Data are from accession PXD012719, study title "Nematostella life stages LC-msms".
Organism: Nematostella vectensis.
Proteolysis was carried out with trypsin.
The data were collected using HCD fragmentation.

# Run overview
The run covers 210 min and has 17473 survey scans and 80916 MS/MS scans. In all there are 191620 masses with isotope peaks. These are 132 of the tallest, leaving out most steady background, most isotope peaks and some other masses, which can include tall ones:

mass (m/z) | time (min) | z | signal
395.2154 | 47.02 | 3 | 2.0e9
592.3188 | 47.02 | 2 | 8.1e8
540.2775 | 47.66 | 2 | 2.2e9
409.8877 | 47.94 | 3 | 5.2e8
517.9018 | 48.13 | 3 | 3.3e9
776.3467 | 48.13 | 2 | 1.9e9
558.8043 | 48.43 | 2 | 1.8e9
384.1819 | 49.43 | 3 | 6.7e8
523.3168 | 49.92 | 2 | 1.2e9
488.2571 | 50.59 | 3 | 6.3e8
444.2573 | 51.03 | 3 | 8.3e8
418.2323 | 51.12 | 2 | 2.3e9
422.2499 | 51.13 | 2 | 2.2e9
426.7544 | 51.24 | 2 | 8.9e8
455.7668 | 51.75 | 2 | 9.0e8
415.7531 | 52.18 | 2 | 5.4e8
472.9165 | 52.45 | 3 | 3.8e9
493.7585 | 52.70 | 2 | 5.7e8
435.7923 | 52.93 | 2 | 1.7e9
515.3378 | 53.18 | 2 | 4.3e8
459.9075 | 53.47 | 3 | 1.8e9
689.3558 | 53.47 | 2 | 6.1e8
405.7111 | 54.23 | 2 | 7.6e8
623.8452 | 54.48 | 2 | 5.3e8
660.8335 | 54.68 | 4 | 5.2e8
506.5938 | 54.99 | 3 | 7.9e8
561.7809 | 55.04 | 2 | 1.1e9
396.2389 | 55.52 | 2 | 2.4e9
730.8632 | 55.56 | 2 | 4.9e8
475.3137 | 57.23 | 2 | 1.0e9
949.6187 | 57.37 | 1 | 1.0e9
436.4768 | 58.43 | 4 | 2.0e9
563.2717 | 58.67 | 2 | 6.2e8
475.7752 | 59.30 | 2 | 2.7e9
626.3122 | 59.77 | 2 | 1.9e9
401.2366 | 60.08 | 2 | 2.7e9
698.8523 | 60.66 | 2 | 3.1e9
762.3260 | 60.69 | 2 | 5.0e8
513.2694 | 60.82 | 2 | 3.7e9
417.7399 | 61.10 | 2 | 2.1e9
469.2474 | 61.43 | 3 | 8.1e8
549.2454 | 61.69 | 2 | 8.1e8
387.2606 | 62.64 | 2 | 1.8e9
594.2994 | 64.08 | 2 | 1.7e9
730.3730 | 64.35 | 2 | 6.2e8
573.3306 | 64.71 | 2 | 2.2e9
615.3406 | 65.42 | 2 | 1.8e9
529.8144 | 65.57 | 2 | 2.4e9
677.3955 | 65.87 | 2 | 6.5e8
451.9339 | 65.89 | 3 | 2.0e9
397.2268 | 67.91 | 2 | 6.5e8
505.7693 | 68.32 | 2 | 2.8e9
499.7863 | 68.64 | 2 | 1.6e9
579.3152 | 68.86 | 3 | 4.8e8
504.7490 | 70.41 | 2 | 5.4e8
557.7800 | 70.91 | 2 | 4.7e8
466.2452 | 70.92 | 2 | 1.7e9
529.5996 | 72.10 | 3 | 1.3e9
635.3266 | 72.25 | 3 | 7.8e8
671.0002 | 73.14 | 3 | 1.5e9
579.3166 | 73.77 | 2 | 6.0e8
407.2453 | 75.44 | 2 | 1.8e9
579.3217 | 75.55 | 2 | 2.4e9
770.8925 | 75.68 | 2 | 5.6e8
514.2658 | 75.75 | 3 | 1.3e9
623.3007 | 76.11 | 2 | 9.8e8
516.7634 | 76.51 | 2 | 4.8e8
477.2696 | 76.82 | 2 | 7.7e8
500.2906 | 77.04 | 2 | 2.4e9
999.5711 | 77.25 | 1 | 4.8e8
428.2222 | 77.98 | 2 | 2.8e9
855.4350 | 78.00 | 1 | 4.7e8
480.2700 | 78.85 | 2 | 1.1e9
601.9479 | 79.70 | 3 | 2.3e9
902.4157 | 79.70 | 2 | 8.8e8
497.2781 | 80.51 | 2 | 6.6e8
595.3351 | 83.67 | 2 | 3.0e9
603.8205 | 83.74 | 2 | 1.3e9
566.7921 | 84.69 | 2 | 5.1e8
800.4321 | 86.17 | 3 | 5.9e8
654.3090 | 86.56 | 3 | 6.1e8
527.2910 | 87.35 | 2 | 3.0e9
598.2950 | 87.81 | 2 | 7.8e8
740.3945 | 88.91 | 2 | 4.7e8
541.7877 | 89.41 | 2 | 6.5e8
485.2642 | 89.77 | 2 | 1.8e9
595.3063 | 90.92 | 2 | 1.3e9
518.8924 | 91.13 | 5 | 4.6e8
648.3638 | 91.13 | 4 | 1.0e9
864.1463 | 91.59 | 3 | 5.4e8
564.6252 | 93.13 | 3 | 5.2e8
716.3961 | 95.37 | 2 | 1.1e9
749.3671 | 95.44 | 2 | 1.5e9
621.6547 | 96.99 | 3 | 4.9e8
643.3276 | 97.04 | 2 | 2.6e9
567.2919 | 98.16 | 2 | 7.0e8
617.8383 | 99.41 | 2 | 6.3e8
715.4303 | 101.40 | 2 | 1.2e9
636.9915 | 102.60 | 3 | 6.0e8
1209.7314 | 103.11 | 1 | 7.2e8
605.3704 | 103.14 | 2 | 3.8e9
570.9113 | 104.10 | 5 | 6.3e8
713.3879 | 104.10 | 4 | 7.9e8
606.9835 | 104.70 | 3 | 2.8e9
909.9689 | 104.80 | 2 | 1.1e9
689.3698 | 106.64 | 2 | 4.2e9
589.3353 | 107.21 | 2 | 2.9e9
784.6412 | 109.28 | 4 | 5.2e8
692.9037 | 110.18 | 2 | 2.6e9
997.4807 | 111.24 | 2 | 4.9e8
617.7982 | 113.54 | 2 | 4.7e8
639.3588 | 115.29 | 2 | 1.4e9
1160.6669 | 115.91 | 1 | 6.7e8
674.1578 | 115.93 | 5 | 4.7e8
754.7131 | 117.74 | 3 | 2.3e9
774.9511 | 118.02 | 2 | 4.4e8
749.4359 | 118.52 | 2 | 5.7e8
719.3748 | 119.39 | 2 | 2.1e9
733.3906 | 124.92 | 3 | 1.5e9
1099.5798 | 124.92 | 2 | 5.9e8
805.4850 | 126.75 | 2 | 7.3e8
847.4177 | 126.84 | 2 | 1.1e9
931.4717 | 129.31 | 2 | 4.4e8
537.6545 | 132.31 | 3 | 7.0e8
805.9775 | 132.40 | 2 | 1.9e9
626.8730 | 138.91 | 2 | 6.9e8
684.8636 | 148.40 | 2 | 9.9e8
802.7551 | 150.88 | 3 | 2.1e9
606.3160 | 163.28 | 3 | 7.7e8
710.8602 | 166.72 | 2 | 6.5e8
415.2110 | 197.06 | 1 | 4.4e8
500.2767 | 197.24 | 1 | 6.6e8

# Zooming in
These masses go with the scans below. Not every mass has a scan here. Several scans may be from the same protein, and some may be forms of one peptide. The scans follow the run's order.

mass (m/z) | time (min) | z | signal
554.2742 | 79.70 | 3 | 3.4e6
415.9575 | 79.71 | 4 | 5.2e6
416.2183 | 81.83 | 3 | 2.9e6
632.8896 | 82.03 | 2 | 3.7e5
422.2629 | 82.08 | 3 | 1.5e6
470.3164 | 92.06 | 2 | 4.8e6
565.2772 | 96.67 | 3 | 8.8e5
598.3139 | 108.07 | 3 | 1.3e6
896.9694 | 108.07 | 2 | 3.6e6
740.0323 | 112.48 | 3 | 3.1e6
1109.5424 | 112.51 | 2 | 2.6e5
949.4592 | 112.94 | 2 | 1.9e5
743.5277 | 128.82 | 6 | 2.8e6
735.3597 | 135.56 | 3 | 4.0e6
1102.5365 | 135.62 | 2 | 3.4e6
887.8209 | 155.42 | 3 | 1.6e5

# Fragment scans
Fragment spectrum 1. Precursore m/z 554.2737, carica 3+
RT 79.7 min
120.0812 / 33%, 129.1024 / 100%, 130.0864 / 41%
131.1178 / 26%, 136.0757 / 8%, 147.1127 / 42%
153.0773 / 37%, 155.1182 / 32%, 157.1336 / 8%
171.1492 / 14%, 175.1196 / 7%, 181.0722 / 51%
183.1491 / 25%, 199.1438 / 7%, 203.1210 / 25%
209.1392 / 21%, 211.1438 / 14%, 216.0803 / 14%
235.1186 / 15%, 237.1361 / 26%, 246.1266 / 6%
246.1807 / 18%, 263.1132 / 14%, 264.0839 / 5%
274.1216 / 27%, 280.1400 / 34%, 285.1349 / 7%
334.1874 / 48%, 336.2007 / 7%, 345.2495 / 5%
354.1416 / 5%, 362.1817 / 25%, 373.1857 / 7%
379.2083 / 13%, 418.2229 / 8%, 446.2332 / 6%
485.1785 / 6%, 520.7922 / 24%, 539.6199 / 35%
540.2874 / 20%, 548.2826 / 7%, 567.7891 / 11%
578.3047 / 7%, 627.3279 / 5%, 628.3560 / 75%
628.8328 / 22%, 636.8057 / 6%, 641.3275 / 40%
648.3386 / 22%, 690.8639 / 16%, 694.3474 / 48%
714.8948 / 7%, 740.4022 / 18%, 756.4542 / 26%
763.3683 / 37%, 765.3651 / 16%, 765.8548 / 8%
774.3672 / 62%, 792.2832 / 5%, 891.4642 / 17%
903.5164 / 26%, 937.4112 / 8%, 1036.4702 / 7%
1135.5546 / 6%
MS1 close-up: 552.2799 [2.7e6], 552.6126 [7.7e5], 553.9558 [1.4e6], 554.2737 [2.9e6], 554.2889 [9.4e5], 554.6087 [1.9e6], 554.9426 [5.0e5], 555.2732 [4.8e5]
Sequence: IC[Carbamidomethyl]MTDHFKPLWGR 99%
Source protein: Ubiquitin-fold modifier-conjugating enzyme 1 (v1g214407, A7SM54)
Marked peaks: immonium F = 120.0812; y1 = 175.1196; a2 = 246.1266; b2 = 274.1216; int. TDH = 354.1416; y3 = 418.2229; int. MTDH = 485.1785; y8^2+ = 520.7922; y9^2+ = 578.3047; y5 = 628.3560; y10^2+ = 628.8328; y11^2+ = 694.3474; y6 = 756.4542; y12-18^2+ = 765.3651; y12-17^2+ = 765.8548; y12^2+ = 774.3672; y7 = 903.5164

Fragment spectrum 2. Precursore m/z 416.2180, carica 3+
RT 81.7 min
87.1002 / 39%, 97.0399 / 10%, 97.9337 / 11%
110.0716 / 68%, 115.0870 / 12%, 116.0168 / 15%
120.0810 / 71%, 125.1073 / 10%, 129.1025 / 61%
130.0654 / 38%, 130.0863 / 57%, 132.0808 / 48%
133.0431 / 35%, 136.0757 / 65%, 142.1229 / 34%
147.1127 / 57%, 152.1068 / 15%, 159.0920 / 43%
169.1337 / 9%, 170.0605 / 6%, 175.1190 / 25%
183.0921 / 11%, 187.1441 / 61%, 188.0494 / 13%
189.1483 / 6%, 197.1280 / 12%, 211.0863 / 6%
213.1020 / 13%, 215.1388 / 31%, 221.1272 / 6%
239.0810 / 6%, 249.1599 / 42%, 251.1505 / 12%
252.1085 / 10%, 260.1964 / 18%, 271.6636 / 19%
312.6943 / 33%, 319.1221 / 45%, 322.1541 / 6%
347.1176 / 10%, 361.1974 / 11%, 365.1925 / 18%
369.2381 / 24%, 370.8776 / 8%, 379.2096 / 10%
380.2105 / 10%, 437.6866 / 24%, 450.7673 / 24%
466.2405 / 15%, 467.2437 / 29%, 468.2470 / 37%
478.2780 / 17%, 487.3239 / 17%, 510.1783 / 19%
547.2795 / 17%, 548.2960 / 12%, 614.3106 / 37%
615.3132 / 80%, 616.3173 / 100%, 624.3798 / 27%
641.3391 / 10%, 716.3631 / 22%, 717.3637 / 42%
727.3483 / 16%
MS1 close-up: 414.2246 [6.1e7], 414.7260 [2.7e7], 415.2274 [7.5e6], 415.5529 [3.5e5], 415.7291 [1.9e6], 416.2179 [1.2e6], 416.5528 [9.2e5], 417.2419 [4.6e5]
Sequence: C[Carbamidomethyl]WYIHNLLK 99%
Source protein: Ubiquitin-fold modifier-conjugating enzyme 1 (v1g214407, A7SM54)
Marked peaks: immonium H = 110.0716; y1-18 = 129.1025; y1-17 = 130.0863; a1 = 133.0431; immonium Y = 136.0757; y1 = 147.1127; immonium W = 159.0920; y3^2+ = 187.1441; y2 = 260.1964; y5^2+ = 312.6943; a2 = 319.1221; b2 = 347.1176; int. IHN = 365.1925; y6^2+ = 369.2381; b6^2+ = 437.6866; y7^2+ = 450.7673; int. IHNL = 478.2780; y4 = 487.3239; b3 = 510.1783; y5 = 624.3798

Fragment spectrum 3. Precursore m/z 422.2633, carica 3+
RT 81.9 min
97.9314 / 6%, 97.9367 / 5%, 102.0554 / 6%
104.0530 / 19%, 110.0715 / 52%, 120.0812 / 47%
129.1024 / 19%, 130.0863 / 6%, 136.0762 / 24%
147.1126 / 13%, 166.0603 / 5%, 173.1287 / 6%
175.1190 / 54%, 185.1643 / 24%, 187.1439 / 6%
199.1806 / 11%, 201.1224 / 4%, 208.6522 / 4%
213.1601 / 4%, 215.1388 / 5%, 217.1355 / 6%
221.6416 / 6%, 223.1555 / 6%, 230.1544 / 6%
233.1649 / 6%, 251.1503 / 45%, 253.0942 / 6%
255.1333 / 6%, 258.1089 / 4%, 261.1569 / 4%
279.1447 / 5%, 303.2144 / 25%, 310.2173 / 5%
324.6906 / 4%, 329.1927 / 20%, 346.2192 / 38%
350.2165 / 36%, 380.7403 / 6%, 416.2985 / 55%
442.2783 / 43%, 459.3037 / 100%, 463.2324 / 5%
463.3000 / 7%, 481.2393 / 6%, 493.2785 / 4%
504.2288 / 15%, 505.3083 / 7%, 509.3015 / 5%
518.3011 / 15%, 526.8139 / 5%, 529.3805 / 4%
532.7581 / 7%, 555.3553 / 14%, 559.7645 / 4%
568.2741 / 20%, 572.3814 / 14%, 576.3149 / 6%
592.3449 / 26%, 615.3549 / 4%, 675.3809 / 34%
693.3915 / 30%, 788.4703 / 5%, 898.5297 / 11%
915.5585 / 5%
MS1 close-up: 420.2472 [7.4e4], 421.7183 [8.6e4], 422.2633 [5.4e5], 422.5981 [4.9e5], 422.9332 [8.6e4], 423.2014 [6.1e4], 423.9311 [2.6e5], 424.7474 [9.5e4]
Sequence: VIHLETLLK[Carbamyl]R 90%
Source protein: Uncharacterized protein (NEMVEDRAFT_v1g243058, A7S5T2)
Marked peaks: immonium E = 102.0554; immonium H = 110.0715; y1 = 175.1190; a2 = 185.1643; int. TL-28 = 187.1439; b2 = 213.1601; int. TL = 215.1388; y3-17^2+ = 221.6416; int. IH-28 = 223.1555; y3^2+ = 230.1544; int. IH = 251.1503; y2-17 = 329.1927; y2 = 346.2192; b3 = 350.2165; y3-17 = 442.2783; y3 = 459.3037; b4 = 463.3000; int. HLET = 481.2393; int. IHLE = 493.2785; y8-17^2+ = 518.3011; y8^2+ = 526.8139; y4-17 = 555.3553; y4 = 572.3814; b5 = 592.3449; b6-18 = 675.3809; b6 = 693.3915; b7-18 = 788.4703; y7-17 = 898.5297; y7 = 915.5585

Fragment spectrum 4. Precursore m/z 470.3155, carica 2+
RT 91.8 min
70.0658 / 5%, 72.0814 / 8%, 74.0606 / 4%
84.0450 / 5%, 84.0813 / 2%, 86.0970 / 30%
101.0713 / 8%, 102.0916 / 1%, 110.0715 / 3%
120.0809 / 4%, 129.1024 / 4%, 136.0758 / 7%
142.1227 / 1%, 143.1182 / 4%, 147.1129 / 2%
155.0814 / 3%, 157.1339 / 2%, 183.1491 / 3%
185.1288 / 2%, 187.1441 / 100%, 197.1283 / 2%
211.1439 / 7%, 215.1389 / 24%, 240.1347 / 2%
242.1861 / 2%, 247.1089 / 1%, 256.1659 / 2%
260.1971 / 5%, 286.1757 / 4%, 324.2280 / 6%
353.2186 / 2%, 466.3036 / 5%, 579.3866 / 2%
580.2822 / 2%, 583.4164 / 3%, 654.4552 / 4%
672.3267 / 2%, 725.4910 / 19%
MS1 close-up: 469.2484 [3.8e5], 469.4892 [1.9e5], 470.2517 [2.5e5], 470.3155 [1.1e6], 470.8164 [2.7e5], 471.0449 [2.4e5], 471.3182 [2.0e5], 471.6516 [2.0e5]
Sequence: TLAAIPLLK 99%
Source protein: Ubiquitin-fold modifier-conjugating enzyme 1 (v1g214407, A7SM54)
Marked peaks: immonium P = 70.0658; a1 = 74.0606; immonium K-17 = 84.0813; immonium L/I = 86.0970; y1-18 = 129.1024; y1 = 147.1129; int. LA-28 = 157.1339; int. IP-28 = 183.1491; int. LA = 185.1288; a2 = 187.1441; b2-18 = 197.1283; int. IP = 211.1439; b2 = 215.1389; y2-18 = 242.1861; int. LAA = 256.1659; y2 = 260.1971; b3 = 286.1757; int. IPL = 324.2280; int. AAIP = 353.2186; y5 = 583.4164; y6 = 654.4552; y7 = 725.4910

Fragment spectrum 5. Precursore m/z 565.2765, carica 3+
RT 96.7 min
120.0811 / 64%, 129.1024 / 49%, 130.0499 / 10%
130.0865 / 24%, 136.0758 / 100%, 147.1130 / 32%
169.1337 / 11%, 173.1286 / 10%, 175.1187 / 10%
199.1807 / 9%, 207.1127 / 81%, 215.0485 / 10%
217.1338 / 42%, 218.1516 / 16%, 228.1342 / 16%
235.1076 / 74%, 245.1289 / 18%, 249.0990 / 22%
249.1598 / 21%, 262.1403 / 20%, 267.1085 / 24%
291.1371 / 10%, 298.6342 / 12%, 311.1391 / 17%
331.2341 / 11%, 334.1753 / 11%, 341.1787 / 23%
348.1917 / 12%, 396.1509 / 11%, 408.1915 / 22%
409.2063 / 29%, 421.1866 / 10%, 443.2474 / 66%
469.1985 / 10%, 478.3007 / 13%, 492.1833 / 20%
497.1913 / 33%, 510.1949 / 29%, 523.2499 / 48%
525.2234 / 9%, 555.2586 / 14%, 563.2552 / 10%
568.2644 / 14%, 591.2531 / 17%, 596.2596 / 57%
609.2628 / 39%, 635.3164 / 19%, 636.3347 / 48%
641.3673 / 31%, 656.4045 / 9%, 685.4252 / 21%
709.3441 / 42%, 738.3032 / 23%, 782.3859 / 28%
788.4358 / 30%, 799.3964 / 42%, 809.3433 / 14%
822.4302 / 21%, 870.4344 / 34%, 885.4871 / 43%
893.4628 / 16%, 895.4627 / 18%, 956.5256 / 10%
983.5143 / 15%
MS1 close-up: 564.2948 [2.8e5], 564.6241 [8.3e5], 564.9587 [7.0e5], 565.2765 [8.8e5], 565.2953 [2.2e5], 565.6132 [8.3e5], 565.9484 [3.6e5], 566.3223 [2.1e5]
Sequence: EHENVEAPFYFLAK 99%
Source protein: Intraflagellar transport protein 27 homolog (NEMVEDRAFT_v1g245244, A7SH53)
Marked peaks: immonium F = 120.0811; y1-18 = 129.1024; y1-17 = 130.0865; immonium Y = 136.0758; y1 = 147.1130; y2 = 218.1516; b2-18 = 249.0990; b2 = 267.1085; y3 = 331.2341; b3 = 396.1509; int. PFY = 408.1915; y7^2+ = 443.2474; y4 = 478.3007; b4-18 = 492.1833; b4 = 510.1949; int. PFYF = 555.2586; b5-18 = 591.2531; b5 = 609.2628; y5 = 641.3673; b6 = 738.3032; y6 = 788.4358; b7 = 809.3433; y7 = 885.4871; y8 = 956.5256

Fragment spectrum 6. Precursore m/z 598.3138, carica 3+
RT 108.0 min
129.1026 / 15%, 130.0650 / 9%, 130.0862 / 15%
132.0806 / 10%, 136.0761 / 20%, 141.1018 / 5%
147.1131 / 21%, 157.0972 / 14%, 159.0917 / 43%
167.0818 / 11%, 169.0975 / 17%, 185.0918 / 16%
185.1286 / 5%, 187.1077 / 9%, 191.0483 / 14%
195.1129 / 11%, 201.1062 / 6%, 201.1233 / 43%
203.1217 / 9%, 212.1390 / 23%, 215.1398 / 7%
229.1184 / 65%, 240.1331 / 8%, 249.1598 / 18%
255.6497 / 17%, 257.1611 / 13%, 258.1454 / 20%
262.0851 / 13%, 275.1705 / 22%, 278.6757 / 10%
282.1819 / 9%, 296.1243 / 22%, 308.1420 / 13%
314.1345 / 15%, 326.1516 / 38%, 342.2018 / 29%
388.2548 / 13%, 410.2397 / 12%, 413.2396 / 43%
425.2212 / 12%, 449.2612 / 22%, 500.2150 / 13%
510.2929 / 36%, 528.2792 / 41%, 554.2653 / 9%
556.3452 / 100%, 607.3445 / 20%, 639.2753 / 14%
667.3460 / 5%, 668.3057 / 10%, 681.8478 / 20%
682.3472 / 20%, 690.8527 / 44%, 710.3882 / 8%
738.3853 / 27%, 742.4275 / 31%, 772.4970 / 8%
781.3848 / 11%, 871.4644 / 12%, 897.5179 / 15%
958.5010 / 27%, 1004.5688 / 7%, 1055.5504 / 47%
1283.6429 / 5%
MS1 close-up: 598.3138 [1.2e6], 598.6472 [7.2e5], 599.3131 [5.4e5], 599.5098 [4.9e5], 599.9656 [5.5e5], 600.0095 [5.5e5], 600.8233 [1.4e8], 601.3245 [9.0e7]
Sequence: VELAPPMPSEWPAIQK 99%
Source protein: ATP synthase subunit (NEMVEDRAFT_v1g186925, A7S8G1)
Marked peaks: y1-18 = 129.1026; y1-17 = 130.0862; int. AP-28 = 141.1018; y1 = 147.1131; int. PS-28 = 157.0972; immonium W = 159.0917; int. PS-18 = 167.0818; int. AP = 169.0975; int. PS = 185.0918; int. LA = 185.1286; int. PP = 195.1129; a2 = 201.1233; b2 = 229.1184; y2-18 = 257.1611; y2-17 = 258.1454; y2 = 275.1705; y5^2+ = 278.6757; int. LAP = 282.1819; int. PSE-18 = 296.1243; int. PSE = 314.1345; int. PPM = 326.1516; b3 = 342.2018; y3 = 388.2548; int. PAIQ = 410.2397; b4 = 413.2396; int. PSEW = 500.2150; b5 = 510.2929; y9^2+ = 528.2792; y5 = 556.3452; b6 = 607.3445; int. PSEWPA = 668.3057; y12-18^2+ = 681.8478; y12-18^2+ iso1 = 682.3472; y12^2+ = 690.8527; a7 = 710.3882; b7 = 738.3853; y6 = 742.4275; y7 = 871.4644; y8 = 958.5010; y9 = 1055.5504; y11 = 1283.6429

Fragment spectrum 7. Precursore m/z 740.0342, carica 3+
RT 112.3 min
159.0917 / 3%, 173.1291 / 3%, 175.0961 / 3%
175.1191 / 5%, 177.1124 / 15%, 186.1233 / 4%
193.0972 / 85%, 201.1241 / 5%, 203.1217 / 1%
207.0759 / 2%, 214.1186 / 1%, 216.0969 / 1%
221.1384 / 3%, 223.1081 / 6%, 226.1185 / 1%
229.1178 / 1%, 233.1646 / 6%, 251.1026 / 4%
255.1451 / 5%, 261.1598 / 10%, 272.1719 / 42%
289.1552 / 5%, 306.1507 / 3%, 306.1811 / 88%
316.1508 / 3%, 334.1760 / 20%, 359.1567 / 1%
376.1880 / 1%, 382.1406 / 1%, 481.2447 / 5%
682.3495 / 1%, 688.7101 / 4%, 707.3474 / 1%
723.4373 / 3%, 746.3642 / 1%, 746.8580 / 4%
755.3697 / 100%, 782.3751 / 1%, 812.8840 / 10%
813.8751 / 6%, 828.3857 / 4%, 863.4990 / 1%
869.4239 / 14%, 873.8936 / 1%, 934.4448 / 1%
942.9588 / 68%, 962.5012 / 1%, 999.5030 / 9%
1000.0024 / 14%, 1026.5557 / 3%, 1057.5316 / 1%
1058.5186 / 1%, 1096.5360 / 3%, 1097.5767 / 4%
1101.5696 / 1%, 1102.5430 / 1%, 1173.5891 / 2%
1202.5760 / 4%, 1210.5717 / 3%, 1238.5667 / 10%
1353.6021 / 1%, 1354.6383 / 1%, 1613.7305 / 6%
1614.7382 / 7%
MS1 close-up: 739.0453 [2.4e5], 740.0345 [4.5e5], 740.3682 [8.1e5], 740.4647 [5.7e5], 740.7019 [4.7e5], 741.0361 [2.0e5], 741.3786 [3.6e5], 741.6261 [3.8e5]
Sequence: [Carbamidomethyl]-YLFIDPLAERDTYYEPR 85%
Source protein: Uncharacterized protein (NEMVEDRAFT_v1g243058, A7S5T2)
Marked peaks: y1 = 175.1191; a1 = 193.0972; int. ID-28 = 201.1241; int. ID = 229.1178; int. LF-28 = 233.1646; y2-17 = 255.1451; int. LF = 261.1598; y2 = 272.1719; a2 = 306.1811; b2 = 334.1760; int. FID = 376.1880; b3 = 481.2447; int. PLAERD = 682.3495; y12-17^2+ = 746.8580; y12^2+ = 755.3697; y13^2+ = 812.8840; y6 = 828.3857; y14^2+ = 869.4239; y15-17^2+ = 934.4448; y15^2+ = 942.9588; y16^2+ = 999.5030; y16^2+ iso1 = 1000.0024; b9-18 = 1101.5696

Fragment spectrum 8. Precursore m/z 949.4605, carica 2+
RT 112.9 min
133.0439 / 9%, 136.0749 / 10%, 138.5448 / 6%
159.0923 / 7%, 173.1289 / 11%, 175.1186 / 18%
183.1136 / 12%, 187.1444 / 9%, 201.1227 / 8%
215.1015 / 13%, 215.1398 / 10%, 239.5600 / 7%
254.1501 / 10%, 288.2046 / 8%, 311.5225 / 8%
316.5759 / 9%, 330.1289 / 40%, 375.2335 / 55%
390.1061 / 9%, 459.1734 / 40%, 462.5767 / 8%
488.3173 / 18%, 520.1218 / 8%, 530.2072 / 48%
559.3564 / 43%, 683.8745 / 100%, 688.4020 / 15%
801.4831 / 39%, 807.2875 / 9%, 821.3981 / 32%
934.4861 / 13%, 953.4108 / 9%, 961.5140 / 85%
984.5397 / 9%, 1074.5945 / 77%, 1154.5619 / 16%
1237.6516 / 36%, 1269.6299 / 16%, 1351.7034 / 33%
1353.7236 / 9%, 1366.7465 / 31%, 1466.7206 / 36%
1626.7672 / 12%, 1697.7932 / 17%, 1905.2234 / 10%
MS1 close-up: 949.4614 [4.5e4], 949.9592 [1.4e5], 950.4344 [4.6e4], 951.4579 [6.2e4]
Sequence: VTAC[Carbamidomethyl]DNYLC[Carbamidomethyl]LEALSLR 99%
Source protein: Uncharacterized protein (NEMVEDRAFT_v1g243058, A7S5T2)
Marked peaks: immonium C(cam) = 133.0439; immonium Y = 136.0749; a2 = 173.1289; y1 = 175.1186; b2-18 = 183.1136; b2 = 201.1227; b3-18 = 254.1501; y2 = 288.2046; y3 = 375.2335; int. C[Carbamidomethyl]DN = 390.1061; y4 = 488.3173; y5 = 559.3564; y6 = 688.4020; y7 = 801.4831; b7-17 = 807.2875; y8 = 961.5140; y9 = 1074.5945; y10 = 1237.6516; y11 = 1351.7034; y12 = 1466.7206; y13 = 1626.7672; y14 = 1697.7932

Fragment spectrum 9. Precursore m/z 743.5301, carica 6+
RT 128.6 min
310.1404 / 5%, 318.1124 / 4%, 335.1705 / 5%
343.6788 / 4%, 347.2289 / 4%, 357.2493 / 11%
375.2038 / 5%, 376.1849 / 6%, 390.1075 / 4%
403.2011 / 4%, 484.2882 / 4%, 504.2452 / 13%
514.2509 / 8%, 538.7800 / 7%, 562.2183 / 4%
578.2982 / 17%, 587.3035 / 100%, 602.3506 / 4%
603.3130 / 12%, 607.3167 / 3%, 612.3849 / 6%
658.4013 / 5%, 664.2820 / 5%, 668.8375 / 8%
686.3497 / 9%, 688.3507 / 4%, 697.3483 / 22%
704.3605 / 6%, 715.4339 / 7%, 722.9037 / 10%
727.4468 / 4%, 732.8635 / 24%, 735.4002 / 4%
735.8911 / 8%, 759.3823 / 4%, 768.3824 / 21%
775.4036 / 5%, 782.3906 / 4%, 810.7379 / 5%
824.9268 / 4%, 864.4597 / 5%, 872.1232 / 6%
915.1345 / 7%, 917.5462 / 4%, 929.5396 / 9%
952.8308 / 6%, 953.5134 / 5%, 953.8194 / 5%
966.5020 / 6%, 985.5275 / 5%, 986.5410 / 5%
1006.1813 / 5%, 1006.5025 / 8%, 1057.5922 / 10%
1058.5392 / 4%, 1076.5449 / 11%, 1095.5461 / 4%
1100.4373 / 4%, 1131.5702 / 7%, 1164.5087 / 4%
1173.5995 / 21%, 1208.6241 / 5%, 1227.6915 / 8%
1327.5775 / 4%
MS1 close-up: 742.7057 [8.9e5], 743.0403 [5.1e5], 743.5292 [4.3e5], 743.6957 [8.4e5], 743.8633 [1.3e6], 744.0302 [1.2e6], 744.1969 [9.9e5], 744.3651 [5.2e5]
Sequence: VQFEVTAC[Carbamidomethyl]DNYLC[Carbamidomethyl]LEALSLRDYFLAAGYPPDHDKHTVK 99%
Source protein: Uncharacterized protein (NEMVEDRAFT_v1g243058, A7S5T2)
Marked peaks: int. PPD = 310.1404; y3 = 347.2289; b3 = 375.2038; int. FEV = 376.1849; int. C[Carbamidomethyl]DN = 390.1075; y4 = 484.2882; b4 = 504.2452; y9^2+ = 538.7800; y10-18^2+ = 578.2982; y10^2+ = 587.3035; b5 = 603.3130; y5 = 612.3849; y11^2+ = 668.8375; b6-18 = 686.3497; y12-18^2+ = 688.3507; y12^2+ = 697.3483; b6 = 704.3605; y13^2+ = 732.8635; y14-18^2+ = 759.3823; y14^2+ = 768.3824; b7 = 775.4036; y21^3+ = 810.7379; y15^2+ = 824.9268; y7 = 864.4597; y23^3+ = 872.1232; y24^3+ = 915.1345; y25^3+ = 952.8308; y26^3+ = 1006.1813; y9-18 = 1058.5392; y9 = 1076.5449; b10 = 1164.5087; y10 = 1173.5995; b11 = 1327.5775

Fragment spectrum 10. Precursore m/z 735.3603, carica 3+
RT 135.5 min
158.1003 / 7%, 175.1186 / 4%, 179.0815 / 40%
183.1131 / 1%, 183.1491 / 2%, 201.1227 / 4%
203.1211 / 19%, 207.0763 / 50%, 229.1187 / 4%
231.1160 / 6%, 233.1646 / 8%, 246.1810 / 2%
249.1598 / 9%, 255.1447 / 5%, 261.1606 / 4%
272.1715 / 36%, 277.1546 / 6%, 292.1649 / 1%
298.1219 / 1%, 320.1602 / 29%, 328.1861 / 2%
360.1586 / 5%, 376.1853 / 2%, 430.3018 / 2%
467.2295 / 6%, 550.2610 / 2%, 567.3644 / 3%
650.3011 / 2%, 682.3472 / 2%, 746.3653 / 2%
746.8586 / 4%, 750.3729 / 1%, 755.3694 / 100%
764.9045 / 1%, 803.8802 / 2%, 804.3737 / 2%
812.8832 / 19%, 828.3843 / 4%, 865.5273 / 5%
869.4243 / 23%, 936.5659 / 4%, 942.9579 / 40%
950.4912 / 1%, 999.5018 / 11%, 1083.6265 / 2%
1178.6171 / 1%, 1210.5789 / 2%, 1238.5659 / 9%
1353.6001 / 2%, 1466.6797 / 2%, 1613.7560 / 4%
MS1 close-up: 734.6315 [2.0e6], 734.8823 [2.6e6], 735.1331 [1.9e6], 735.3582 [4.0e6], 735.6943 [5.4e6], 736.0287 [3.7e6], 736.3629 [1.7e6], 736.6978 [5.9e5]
Against scan 7, this peptide measures about 14.02 Da lighter. Recurring here: that scan's y1, y2, y6, y12^2+, y13^2+, y14^2+, y15^2+ and y16^2+. Moved by the same mass: scan 7's b2 to 320.1602, b3 to 467.2295.
Sequence: [Carbamyl]-YLFIDPLAERDTYYEPR 85%
Source protein: Uncharacterized protein (NEMVEDRAFT_v1g243058, A7S5T2)
Marked peaks: y1 = 175.1186; a1 = 179.0815; int. ID-28 = 201.1227; b1 = 207.0763; int. ID = 229.1187; int. LF-28 = 233.1646; y2-17 = 255.1447; int. LF = 261.1606; y2 = 272.1715; a2 = 292.1649; b2 = 320.1602; int. FID = 376.1853; b3 = 467.2295; y8^2+ = 550.2610; y10^2+ = 650.3011; int. PLAERD = 682.3472; y12-18^2+ = 746.3653; y12-17^2+ = 746.8586; y12^2+ = 755.3694; y13-18^2+ = 803.8802; y13-17^2+ = 804.3737; y13^2+ = 812.8832; y6 = 828.3843; y14^2+ = 869.4243; y15^2+ = 942.9579; y16^2+ = 999.5018

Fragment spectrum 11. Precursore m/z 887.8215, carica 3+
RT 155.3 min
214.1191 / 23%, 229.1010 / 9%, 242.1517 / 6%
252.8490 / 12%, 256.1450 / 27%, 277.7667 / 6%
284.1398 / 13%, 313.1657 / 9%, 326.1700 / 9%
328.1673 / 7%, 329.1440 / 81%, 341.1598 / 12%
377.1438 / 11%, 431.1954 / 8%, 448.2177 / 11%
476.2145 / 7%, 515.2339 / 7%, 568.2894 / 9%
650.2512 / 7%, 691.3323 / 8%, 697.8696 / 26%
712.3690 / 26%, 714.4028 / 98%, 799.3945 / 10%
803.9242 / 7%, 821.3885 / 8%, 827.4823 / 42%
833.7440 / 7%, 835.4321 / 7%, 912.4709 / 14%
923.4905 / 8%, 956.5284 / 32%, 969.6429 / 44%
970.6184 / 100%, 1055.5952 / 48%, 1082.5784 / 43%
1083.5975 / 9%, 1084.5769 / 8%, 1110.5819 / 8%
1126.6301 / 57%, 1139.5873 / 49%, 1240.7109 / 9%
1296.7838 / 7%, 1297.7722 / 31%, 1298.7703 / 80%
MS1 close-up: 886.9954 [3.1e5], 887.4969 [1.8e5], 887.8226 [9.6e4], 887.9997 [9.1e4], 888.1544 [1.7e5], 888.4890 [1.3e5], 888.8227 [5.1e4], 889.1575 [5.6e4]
Sequence: FGIAHAMALGLGPWLAVEIPDLIEK 90%
Source protein: Ubiquitin-fold modifier-conjugating enzyme 1 (v1g214407, A7SM54)
Marked peaks: int. IPD = 326.1700; int. GPW = 341.1598; y6 = 714.4028; b8 = 799.3945; b16^2+ = 803.9242; y7 = 827.4823; b9 = 912.4709; y8 = 956.5284; y9 = 1055.5952; b11 = 1082.5784; y10 = 1126.6301; b12 = 1139.5873

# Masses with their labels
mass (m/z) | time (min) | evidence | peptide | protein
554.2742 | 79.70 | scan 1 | IC[Carbamidomethyl]MTDHFKPLWGR | v1g214407
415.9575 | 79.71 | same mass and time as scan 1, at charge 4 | IC[Carbamidomethyl]MTDHFKPLWGR | v1g214407
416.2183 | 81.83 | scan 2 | C[Carbamidomethyl]WYIHNLLK | v1g214407
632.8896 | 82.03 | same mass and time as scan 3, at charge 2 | VIHLETLLK[Carbamyl]R | Uncharacterized protein (A7S5T2)
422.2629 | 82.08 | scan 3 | VIHLETLLK[Carbamyl]R | Uncharacterized protein (A7S5T2)
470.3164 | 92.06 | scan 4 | TLAAIPLLK | v1g214407
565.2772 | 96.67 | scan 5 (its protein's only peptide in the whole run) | EHENVEAPFYFLAK | Intraflagellar transport protein 27 homolog (A7SH53) (rests on one peptide)
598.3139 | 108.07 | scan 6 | VELAPPMPSEWPAIQK | ATP synthase subunit (A7S8G1)
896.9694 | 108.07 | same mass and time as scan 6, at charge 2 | VELAPPMPSEWPAIQK | ATP synthase subunit (A7S8G1)
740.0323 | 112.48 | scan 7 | [Carbamidomethyl]-YLFIDPLAERDTYYEPR | Uncharacterized protein (A7S5T2)
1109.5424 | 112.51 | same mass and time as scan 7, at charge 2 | [Carbamidomethyl]-YLFIDPLAERDTYYEPR | Uncharacterized protein (A7S5T2)
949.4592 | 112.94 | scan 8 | VTAC[Carbamidomethyl]DNYLC[Carbamidomethyl]LEALSLR | Uncharacterized protein (A7S5T2)
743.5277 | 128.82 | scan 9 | VQFEVTAC[Carbamidomethyl]DNYLC[Carbamidomethyl]LEALSLRDYFLAAGYPPDHDKHTVK | Uncharacterized protein (A7S5T2)
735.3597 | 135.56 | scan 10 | [Carbamyl]-YLFIDPLAERDTYYEPR | Uncharacterized protein (A7S5T2)
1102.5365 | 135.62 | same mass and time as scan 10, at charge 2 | [Carbamyl]-YLFIDPLAERDTYYEPR | Uncharacterized protein (A7S5T2)
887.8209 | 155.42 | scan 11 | FGIAHAMALGLGPWLAVEIPDLIEK | v1g214407

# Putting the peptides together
- Scans 1, 2, 4 and 11: 4 peptides of Ubiquitin-fold modifier-conjugating enzyme 1 (v1g214407, A7SM54). These scans cover residues 9-17, 69-77, 115-127 and 132-156 of its 169 residues.
- Scans 3, 7, 8, 9 and 10: 4 peptides of Uncharacterized protein (NEMVEDRAFT_v1g243058, A7S5T2). These scans cover residues 33-42 and 59-113 of its 329 residues.